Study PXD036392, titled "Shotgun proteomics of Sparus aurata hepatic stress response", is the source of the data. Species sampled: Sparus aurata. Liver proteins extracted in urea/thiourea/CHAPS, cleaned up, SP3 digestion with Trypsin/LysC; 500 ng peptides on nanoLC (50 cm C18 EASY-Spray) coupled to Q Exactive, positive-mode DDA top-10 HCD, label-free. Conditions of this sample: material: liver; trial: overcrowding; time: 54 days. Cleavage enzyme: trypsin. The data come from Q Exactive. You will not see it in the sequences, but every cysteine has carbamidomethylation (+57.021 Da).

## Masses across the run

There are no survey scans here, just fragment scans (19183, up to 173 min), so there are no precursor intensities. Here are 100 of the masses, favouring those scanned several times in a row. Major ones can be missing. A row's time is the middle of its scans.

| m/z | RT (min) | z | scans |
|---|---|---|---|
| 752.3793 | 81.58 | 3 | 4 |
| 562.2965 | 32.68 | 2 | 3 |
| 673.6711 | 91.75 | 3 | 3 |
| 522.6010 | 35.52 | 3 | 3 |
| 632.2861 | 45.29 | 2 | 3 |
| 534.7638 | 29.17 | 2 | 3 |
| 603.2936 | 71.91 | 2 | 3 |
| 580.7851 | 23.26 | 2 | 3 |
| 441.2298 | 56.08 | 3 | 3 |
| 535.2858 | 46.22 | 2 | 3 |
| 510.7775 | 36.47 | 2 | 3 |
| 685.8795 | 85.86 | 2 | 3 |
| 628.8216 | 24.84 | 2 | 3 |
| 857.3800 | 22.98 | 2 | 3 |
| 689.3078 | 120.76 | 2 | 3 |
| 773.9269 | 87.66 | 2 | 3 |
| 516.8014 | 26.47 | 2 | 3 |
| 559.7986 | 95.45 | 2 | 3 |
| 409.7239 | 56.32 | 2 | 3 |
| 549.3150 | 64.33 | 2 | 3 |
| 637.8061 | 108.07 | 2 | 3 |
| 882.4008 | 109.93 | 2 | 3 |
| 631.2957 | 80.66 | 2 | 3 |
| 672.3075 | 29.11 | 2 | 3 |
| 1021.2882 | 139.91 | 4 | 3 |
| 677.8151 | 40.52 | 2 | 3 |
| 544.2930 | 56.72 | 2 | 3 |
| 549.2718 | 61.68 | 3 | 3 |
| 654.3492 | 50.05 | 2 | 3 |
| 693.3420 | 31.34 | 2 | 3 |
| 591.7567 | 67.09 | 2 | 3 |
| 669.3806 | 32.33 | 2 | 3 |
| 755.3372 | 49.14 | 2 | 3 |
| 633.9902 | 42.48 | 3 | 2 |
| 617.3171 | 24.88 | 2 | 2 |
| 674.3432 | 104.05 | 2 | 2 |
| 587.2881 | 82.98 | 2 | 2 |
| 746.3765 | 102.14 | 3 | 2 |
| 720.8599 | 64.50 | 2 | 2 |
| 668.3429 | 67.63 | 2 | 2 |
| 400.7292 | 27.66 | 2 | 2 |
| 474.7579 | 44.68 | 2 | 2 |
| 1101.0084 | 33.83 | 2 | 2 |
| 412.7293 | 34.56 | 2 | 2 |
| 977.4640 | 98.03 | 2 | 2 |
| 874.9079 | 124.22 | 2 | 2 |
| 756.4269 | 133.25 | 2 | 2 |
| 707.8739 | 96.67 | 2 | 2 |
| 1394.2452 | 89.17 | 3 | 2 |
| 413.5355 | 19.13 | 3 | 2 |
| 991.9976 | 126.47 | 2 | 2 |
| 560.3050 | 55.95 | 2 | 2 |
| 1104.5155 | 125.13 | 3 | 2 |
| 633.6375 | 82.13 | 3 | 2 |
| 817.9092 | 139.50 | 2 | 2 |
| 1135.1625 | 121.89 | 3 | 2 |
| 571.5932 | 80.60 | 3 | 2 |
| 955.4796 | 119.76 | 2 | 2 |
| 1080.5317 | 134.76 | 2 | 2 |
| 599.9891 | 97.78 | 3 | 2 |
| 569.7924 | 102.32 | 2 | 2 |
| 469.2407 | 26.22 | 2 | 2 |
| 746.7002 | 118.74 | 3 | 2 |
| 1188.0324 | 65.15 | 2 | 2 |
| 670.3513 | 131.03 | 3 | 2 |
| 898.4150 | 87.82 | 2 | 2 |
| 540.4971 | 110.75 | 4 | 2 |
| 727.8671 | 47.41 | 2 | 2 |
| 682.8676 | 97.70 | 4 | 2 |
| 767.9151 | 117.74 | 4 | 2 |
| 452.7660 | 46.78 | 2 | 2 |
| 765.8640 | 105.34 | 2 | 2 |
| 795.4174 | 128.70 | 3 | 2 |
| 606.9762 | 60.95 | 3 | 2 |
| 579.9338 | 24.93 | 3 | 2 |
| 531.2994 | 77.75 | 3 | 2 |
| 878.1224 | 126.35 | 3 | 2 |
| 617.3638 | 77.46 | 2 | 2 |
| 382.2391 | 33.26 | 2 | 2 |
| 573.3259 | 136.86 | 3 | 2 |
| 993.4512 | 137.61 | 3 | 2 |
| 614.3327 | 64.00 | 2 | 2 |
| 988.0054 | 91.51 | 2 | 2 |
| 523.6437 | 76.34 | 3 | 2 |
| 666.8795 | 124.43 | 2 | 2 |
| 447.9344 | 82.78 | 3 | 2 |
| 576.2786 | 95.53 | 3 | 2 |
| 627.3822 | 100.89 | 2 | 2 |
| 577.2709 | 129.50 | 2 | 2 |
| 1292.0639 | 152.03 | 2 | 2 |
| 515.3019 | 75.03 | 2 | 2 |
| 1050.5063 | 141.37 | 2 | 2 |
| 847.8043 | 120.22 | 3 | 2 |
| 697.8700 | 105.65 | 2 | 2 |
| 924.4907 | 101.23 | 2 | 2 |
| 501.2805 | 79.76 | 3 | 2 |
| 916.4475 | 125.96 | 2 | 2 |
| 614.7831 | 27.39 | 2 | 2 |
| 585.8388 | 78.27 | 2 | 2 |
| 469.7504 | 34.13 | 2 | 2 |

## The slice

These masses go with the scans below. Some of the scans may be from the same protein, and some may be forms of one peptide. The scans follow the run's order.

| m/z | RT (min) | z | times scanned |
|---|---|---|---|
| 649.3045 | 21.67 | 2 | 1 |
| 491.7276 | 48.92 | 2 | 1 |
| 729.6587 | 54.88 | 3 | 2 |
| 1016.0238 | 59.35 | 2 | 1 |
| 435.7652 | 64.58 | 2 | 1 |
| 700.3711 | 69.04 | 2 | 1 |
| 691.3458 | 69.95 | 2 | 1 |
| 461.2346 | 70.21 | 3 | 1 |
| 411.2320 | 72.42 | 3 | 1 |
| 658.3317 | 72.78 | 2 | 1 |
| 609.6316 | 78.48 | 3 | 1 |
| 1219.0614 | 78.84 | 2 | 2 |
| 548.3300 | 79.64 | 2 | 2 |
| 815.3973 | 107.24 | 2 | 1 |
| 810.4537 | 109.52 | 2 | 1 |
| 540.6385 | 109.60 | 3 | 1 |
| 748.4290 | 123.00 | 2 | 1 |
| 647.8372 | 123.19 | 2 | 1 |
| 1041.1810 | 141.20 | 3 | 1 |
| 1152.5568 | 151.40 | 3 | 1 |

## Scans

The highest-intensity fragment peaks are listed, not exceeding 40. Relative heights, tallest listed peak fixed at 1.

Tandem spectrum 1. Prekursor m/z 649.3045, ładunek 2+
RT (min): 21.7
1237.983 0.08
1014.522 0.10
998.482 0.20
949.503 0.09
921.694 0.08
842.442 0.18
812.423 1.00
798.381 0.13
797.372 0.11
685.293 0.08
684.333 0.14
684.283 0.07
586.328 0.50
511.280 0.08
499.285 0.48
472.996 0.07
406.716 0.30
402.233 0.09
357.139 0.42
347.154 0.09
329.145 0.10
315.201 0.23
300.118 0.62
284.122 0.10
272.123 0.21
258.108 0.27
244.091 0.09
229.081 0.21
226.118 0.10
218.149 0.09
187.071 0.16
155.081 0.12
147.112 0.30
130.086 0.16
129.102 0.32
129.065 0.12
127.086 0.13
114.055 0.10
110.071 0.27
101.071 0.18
Candidates:
1. [+42.0106]-ADAGEPEGPERK (near certain, 99%)
From: Translation initiation factor eIF2B subunit delta (EIF2B4, A0A671VAZ4)
Peaks accounted for:
y7+ 812.423
b3+ 300.118
y5+ 586.328
b4+ 357.139
y1-H2O+ 129.102
y1+ 147.112
y7++ 406.716
internal-AGE 258.108
a3+ 272.123
b2+ 229.081
y9+ 998.482
internal-AG-CO 101.071
y1-NH3+ 130.086
internal-DA 187.071
internal-GP-CO 127.086
internal-AG 129.065
internal-GP 155.081
b1+ 114.055
a4+ 329.145
internal-GEP 284.122
internal-DAG 244.091

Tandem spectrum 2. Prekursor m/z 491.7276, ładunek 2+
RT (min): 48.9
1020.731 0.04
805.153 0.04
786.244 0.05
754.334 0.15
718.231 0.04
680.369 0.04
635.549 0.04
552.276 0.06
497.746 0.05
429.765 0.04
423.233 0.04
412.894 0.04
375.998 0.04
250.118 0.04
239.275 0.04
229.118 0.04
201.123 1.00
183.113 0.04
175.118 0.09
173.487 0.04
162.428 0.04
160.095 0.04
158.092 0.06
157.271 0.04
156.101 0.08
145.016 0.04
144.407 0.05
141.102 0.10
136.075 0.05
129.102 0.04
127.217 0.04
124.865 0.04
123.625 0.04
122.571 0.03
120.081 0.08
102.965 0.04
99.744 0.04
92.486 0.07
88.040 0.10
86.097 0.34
Candidates:
1. DISDETFR (very likely, 90%)
From: Formimidoyltransferase-cyclodeaminase (FTCD, A0A671YZ77)
Peaks accounted for:
a2+ 201.123
imm(L/I) 86.097
y6+ 754.334
a1+ 88.040
y1+ 175.118
imm(F) 120.081
y4+ 552.276
y1-NH3+ 158.092
b2+ 229.118
y3+ 423.233

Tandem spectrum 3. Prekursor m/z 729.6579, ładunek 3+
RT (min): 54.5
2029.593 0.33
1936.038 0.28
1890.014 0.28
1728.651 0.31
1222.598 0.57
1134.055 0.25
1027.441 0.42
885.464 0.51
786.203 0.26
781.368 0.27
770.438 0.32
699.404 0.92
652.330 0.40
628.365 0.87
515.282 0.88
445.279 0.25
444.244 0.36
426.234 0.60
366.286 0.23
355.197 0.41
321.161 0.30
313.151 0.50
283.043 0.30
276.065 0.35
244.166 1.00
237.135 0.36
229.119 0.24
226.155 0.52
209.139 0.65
Candidates:
1. KPAPEEEMDDCDAALAAEPK (near certain, 99%)
From: Eukaryotic translation elongation factor 1 gamma (EEF1G, A0A671VRJ6)
Peaks accounted for:
y2+ 244.166
y7+ 699.404
y5+ 515.282
y6+ 628.365
y4-H2O+ 426.234
b2+ 226.155
y9+ 885.464
b9+ 1027.441
y3-H2O+ 355.197
b6+ 652.330
y4+ 444.244
internal-DC 276.065
y8+ 770.438
b7+ 781.368

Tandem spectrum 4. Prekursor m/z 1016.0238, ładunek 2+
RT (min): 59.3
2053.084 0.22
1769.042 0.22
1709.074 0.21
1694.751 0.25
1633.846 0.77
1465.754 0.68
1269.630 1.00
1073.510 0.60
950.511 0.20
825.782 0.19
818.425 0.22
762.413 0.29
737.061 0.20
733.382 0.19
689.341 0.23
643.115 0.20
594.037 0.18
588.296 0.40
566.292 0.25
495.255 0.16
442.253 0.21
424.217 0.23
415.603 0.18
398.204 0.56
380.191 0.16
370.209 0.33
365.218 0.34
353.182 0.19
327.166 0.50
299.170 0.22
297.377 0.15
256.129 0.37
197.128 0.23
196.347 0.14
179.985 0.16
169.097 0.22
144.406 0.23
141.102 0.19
Candidates:
1. APSAAPAPVPVPASETPSAADK (very likely, 90%)
From: Translation initiation factor eIF2B subunit delta (EIF2B4, A0A671VAZ4)
Peaks accounted for:
y13+ 1269.630
y17+ 1633.846
y15+ 1465.754
y11+ 1073.510
b5+ 398.204
b4+ 327.166
y6+ 588.296
b3+ 256.129
internal-PAPV 365.218
a5+ 370.209
b9+ 762.413
b7+ 566.292
y7+ 689.341
internal-PV 197.128
internal-PSAAP 424.217
a4+ 299.170
b2+ 169.097
a2+ 141.102
y15++ 733.382
b5-H2O+ 380.191
b6+ 495.255

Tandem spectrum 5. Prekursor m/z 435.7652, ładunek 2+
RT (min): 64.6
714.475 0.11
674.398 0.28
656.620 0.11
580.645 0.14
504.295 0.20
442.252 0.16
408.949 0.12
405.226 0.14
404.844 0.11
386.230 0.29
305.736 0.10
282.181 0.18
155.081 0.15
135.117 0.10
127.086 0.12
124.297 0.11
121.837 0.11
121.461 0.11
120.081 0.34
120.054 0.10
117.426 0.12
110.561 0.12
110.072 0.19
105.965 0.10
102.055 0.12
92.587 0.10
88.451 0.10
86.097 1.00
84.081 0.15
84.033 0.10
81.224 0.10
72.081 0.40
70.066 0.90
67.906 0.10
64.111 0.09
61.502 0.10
Candidates:
1. VPGLVVMR (near certain, 98%)
From: Phytanoyl-CoA dioxygenase, peroxisomal (PHYH, A0A671XLR8)
Peaks accounted for:
imm(L/I) 86.097
imm(P) 70.066
imm(V) 72.081
y7++ 386.230
y6+ 674.398
y4+ 504.295
internal-PG 155.081
y3+ 405.226
internal-PG-CO 127.086

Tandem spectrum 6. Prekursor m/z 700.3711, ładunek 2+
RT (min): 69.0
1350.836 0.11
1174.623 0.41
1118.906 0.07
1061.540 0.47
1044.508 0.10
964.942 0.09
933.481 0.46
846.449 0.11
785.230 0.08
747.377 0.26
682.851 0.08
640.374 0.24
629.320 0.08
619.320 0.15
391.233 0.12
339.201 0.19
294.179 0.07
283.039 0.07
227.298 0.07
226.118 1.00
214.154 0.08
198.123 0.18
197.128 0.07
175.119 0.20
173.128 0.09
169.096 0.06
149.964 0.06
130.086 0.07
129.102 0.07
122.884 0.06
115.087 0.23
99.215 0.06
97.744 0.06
Candidates:
1. PQIQSVQMAIER (near certain, 99%)
From: NHP2-like protein 1 (SNU13, A0A671TVU0)
Peaks accounted for:
b2+ 226.118
y9+ 1061.540
y8+ 933.481
y10+ 1174.623
y6+ 747.377
y1+ 175.119
b3+ 339.201
a2+ 198.123
y5+ 619.320
y7+ 846.449
y9-NH3+ 1044.508

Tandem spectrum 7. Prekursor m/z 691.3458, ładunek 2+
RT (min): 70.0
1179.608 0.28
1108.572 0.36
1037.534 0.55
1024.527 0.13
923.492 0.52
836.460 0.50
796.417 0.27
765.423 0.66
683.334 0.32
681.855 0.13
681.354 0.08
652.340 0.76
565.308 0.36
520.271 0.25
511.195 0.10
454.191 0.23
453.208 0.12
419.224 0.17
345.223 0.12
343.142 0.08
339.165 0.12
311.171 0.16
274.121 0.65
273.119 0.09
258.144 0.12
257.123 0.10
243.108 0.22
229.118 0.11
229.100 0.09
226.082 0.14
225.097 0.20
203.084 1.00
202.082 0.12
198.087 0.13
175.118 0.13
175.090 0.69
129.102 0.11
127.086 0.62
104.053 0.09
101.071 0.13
Candidates:
1. AMAANSALSGYGIR (near certain, 99%)
From: 15-hydroxyprostaglandin dehydrogenase [NAD(+)] (zgc:56585, A0A671YDM0)
Peaks accounted for:
b2+ 203.084
y6+ 652.340
a2+ 175.090
y7+ 765.423
b3+ 274.121
y10+ 1037.534
y9+ 923.492
y8+ 836.460
y11+ 1108.572
y5+ 565.308
y12+ 1179.608
y1+ 175.118
internal-LSG 258.144
internal-NS 202.082
y3+ 345.223
internal-AAN 257.123
internal-ANS 273.119
imm(M) 104.053

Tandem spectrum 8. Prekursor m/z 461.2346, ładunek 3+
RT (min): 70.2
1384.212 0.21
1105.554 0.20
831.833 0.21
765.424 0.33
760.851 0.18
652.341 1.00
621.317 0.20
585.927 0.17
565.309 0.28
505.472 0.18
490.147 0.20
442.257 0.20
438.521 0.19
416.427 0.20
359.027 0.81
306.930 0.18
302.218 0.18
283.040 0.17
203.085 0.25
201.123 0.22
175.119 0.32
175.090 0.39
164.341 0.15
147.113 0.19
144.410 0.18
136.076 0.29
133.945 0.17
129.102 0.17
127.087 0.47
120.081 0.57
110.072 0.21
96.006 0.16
The same neutral mass as scan 7, at another charge and at about the same time. Recurring here: that scan's b2+, y1+, y5+, y6+ and y7+.
Candidates:
1. AMAANSALSGYGIR (very likely, 90%)
From: 15-hydroxyprostaglandin dehydrogenase [NAD(+)] (zgc:56585, A0A671YDM0)
Peaks accounted for:
y6+ 652.341
a2+ 175.090
y7+ 765.424
y1+ 175.119
imm(Y) 136.076
y5+ 565.309
b2+ 203.085

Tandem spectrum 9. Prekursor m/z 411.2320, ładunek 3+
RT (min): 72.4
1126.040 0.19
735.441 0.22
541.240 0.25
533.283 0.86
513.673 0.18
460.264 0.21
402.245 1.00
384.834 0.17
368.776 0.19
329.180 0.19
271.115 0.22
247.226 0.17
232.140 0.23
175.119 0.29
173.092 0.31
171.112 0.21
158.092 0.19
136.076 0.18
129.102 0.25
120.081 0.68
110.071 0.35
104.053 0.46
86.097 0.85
Candidates:
1. TAVVTGAVMGIGR (very likely, 90%)
From: 15-hydroxyprostaglandin dehydrogenase [NAD(+)] (zgc:56585, A0A671YDM0)
Peaks accounted for:
y4+ 402.245
y5+ 533.283
imm(L/I) 86.097
imm(M) 104.053
b2+ 173.092
y1+ 175.119
y2+ 232.140
internal-AV 171.112
internal-VTGA 329.180
y1-NH3+ 158.092

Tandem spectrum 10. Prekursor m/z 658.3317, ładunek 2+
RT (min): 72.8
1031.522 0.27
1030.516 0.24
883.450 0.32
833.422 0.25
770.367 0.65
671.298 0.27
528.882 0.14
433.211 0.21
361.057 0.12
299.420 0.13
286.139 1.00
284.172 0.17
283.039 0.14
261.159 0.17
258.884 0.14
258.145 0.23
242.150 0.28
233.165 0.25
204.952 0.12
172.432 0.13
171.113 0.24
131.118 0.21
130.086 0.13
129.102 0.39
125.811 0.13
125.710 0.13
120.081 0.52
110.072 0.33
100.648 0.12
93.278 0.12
Candidates:
1. DGLFIVEEEHK (near certain, 99%)
From: Formimidoyltransferase-cyclodeaminase (FTCD, A0A671YZ77)
Peaks accounted for:
b3+ 286.139
y6+ 770.367
imm(F) 120.081
y1-H2O+ 129.102
imm(H) 110.072
y7+ 883.450
y8+ isotope 1031.522
y5+ 671.298
internal-LF-CO 233.165
internal-GL 171.113
y8+ 1030.516
a3+ 258.145
b4+ 433.211
internal-LF 261.159
y2+ 284.172
y1-NH3+ 130.086

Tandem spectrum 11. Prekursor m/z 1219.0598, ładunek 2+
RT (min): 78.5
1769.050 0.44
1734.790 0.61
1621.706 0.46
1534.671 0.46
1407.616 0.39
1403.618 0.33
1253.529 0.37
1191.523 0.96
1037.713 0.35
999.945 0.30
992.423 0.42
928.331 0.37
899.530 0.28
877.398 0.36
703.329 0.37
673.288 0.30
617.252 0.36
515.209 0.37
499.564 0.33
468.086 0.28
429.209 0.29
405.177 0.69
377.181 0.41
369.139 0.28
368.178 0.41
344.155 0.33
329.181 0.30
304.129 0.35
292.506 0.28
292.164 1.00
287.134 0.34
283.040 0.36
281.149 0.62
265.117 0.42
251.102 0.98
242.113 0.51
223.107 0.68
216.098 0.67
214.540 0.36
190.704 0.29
Candidates:
1. GEYKPSGSADQASQQSLYTASYV (very likely, 90%)
From: Fructose-bisphosphate aldolase B (aldob, P53447)
Peaks accounted for:
b12+ 1191.523
internal-GSA 216.098
y2+ 281.149
b17+ 1734.790
internal-PSG 242.113
b16+ 1621.706
b15+ 1534.671
b10+ 992.423
y3+ 368.178
internal-PSGSAD 515.209
y6+ 703.329
b9+ 877.398
internal-QAS 287.134
internal-SQQ 344.155
internal-QSL 329.181
b19++ 999.945

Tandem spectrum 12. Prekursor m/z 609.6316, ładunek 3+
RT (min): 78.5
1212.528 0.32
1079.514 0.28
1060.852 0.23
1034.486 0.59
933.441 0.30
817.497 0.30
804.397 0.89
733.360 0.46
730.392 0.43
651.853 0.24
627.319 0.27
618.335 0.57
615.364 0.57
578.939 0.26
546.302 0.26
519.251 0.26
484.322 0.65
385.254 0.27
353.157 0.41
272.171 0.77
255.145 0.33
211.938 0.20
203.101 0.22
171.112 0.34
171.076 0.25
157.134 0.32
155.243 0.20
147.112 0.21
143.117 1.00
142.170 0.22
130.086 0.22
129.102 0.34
Candidates:
1. AVTNHPQDSFDMVIPR (very likely, 90%)
From: G protein-coupled receptor, class C, group 5, member C (GPRC5C, A0A671XHS9)
Peaks accounted for:
a2+ 143.117
y2+ 272.171
y4+ 484.322
y5+ 615.364
y6+ 730.392
internal-TNH 353.157
b2+ 171.112
y2-NH3+ 255.145
b11+ 1212.528
y9+ 1079.514
y3+ 385.254
y13+++ 519.251

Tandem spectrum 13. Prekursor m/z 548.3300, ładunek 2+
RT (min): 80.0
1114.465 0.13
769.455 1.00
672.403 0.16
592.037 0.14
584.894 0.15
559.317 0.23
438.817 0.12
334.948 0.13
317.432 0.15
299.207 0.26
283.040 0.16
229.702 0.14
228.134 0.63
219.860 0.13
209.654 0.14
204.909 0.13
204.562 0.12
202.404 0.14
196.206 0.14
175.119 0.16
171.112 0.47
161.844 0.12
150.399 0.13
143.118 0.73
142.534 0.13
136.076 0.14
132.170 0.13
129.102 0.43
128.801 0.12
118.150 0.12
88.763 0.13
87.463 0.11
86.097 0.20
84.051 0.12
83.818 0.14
Candidates:
1. AVGVPLALAER (near certain, 99%)
From: Formimidoyltransferase-cyclodeaminase (FTCD, A0A671YZ77)
Peaks accounted for:
y7+ 769.455
a2+ 143.118
b3+ 228.134
b2+ 171.112
y5+ 559.317
imm(L/I) 86.097
y1+ 175.119
y6+ 672.403

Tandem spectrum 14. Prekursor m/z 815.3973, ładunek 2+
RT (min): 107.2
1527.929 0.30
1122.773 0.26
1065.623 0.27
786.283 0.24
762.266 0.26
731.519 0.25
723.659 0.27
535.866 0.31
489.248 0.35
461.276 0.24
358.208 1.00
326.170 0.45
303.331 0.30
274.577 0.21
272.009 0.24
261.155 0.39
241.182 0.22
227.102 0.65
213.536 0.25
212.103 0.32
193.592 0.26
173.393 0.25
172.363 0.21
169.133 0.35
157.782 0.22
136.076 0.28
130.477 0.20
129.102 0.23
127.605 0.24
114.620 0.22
Candidates:
1. VPEVDEIEMVMPNK (very likely, 90%)
From: Uricase (uox, A0A671YRD6)
Peaks accounted for:
y3+ 358.208
b3+ 326.170
y2+ 261.155
a2+ 169.133
y4+ 489.248
y1-H2O+ 129.102

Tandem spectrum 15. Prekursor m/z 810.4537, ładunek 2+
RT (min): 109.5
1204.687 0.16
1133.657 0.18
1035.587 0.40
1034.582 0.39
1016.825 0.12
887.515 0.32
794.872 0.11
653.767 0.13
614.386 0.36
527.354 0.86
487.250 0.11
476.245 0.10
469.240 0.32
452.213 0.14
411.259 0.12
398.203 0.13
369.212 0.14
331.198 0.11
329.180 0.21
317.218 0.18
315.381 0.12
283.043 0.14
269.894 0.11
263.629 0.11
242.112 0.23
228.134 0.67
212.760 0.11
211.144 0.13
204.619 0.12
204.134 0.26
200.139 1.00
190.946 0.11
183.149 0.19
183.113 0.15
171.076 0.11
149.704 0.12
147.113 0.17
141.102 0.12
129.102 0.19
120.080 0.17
Candidates:
1. NITSAVFTTASPIIGK (near certain, 99%)
From: Perilipin (PLIN2, A0A671YVB0)
Peaks accounted for:
a2+ 200.139
y5+ 527.354
b2+ 228.134
y10+ isotope 1035.587
y10+ 1034.582
y6+ 614.386
b5-H2O+ 469.240
y9+ 887.515
y2+ 204.134
b3+ 329.180
internal-PI-CO 183.149
y1-H2O+ 129.102
y11+ 1133.657
y3+ 317.218
y1+ 147.113
imm(F) 120.080
y12+ 1204.687
internal-ASPI 369.212
b4-H2O+ 398.203
internal-PI 211.144
internal-SPII 411.259
b5+ 487.250

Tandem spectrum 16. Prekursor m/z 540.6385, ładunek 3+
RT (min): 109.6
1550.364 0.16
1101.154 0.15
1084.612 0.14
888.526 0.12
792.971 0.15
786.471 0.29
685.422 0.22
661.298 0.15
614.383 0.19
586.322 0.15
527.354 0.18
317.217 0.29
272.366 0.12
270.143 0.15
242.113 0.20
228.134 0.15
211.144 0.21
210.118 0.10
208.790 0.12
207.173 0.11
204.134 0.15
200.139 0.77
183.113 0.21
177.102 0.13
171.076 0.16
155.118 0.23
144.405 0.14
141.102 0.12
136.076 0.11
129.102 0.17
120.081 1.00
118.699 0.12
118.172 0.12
Same neutral mass as scan 15, at another charge and at about the same time. The peaks in common include that scan's b2+, y2+, y3+, y5+ and y6+.
Candidates:
1. NITSAVFTTASPIIGK (near certain, 99%)
From: Perilipin (PLIN2, A0A671YVB0)
Peaks accounted for:
imm(F) 120.081
a2+ 200.139
y8+ 786.471
y3+ 317.217
y7+ 685.422
internal-PI 211.144
y6+ 614.383
y5+ 527.354
y1-H2O+ 129.102
b6+ 586.322
y2+ 204.134
b2+ 228.134

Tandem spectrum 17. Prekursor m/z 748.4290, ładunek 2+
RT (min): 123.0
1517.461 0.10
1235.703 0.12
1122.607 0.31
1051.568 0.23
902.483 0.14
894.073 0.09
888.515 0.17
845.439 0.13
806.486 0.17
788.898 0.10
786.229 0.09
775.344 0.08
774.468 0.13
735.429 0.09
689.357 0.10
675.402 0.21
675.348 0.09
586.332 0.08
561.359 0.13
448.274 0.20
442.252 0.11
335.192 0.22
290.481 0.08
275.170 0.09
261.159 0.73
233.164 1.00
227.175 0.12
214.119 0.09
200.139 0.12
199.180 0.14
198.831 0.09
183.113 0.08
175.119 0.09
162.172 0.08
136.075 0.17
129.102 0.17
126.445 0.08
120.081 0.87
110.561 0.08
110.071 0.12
Candidates:
1. FLIAYNVNLISTK (near certain, 99%)
From: Formimidoyltransferase-cyclodeaminase (FTCD, A0A671YZ77)
Peaks accounted for:
a2+ 233.164
imm(F) 120.081
b2+ 261.159
y10+ 1122.607
y9+ 1051.568
y3+ 335.192
y6+ 675.402
y4+ 448.274
y1-H2O+ 129.102
y8+ 888.515
imm(Y) 136.075
internal-LI-CO 199.180
y5+ 561.359
y7+ 774.468
internal-LI 227.175
y11+ 1235.703
internal-NV 214.119

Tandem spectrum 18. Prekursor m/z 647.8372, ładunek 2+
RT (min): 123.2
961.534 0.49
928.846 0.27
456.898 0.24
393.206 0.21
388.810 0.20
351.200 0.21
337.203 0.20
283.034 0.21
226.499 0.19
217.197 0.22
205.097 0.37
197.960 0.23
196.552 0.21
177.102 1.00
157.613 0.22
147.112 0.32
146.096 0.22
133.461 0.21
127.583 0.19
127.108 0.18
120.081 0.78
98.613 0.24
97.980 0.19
Candidates: none found

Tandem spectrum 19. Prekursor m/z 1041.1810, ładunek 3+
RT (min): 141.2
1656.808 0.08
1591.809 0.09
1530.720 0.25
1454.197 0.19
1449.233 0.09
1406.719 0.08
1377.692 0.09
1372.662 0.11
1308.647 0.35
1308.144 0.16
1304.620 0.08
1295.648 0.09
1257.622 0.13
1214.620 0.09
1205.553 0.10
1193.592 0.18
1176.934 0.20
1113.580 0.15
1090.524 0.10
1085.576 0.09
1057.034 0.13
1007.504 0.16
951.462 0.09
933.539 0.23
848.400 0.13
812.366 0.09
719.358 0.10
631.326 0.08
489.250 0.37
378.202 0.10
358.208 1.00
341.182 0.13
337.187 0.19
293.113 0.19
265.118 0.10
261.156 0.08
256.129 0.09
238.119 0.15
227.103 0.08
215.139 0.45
Against scan 14, this peptide measures about 1491.74 Da heavier. Recurring here: scan 14's y2+, y3+ and y4+.
Candidates:
1. TLYETQCLVLDRVPEVDEIEMVMPNK (near certain, 99%)
From: Uricase (uox, A0A671YRD6)
Peaks accounted for:
y3+ 358.208
b2+ 215.139
y4+ 489.250
y22++ isotope 1308.647
y13+ 1530.720
internal-YE 293.113
y24++ 1454.197
y20++ 1193.592
y17++ 1007.504
y22++ 1308.144
y19++ 1113.580
y3-NH3+ 341.182
y18++ 1057.034
y7+ 848.400
y21++ 1257.622
y23++ 1372.662
b3+ 378.202
internal-YE-CO 265.118
y9+ 1090.524
y10+ 1205.553
y6+ 719.358
b13+ 1591.809
internal-PE 227.103
y2+ 261.156
y11+ 1304.620

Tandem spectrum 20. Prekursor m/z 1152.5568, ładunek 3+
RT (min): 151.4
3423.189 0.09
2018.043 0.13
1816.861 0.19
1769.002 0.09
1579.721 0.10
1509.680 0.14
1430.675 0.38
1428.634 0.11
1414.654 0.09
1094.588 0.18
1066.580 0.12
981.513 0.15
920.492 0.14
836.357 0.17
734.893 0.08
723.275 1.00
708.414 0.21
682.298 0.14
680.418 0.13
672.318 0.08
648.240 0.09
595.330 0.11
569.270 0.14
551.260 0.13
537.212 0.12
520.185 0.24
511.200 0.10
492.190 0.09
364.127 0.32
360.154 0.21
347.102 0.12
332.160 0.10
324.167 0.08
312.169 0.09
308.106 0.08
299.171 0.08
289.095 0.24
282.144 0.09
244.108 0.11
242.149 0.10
Candidates: unknown

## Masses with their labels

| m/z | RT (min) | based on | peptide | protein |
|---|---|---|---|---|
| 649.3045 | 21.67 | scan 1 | [+42.0106]-ADAGEPEGPERK | EIF2B4 |
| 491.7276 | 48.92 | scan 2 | DISDETFR | FTCD |
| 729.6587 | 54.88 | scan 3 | KPAPEEEMDDCDAALAAEPK | EEF1G |
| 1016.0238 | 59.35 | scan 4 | APSAAPAPVPVPASETPSAADK | EIF2B4 |
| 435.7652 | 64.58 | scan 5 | VPGLVVMR | PHYH |
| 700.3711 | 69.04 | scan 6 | PQIQSVQMAIER | SNU13 |
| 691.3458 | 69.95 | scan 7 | AMAANSALSGYGIR | 15-hydroxyprostaglandin dehydrogenase [NAD(+)] (A0A671YDM0) |
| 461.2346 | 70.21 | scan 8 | AMAANSALSGYGIR | 15-hydroxyprostaglandin dehydrogenase [NAD(+)] (A0A671YDM0) |
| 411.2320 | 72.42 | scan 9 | TAVVTGAVMGIGR | 15-hydroxyprostaglandin dehydrogenase [NAD(+)] (A0A671YDM0) |
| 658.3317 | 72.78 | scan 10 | DGLFIVEEEHK | FTCD |
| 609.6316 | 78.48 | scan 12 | AVTNHPQDSFDMVIPR | GPRC5C |
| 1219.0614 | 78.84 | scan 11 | GEYKPSGSADQASQQSLYTASYV | aldob |
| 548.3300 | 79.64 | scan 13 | AVGVPLALAER | FTCD |
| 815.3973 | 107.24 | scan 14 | VPEVDEIEMVMPNK | uox |
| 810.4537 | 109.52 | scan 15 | NITSAVFTTASPIIGK | PLIN2 |
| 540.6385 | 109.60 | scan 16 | NITSAVFTTASPIIGK | PLIN2 |
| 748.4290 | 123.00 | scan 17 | FLIAYNVNLISTK | FTCD |
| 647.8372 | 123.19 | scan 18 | unknown | - |
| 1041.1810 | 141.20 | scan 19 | TLYETQCLVLDRVPEVDEIEMVMPNK | uox |
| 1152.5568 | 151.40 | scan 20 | unknown | - |

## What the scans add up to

- Scans 1 and 4: 2 peptides of Translation initiation factor eIF2B subunit delta (EIF2B4, A0A671VAZ4). These scans cover residues 2-13 and 81-102 of its 543 residues.
- Scans 2, 10, 13 and 17: 4 peptides of Formimidoyltransferase-cyclodeaminase (FTCD, A0A671YZ77). These scans cover residues 181-193, 289-299, 446-456 and 503-510 of its 539 residues.
- Scans 7, 8 and 9: 2 peptides of 15-hydroxyprostaglandin dehydrogenase [NAD(+)] (zgc:56585, A0A671YDM0). These scans cover residues 68-80 and 225-238 of its 318 residues.
- Scans 14 and 19: 2 peptides of Uricase (uox, A0A671YRD6). These scans cover residues 233-258 of its 299 residues.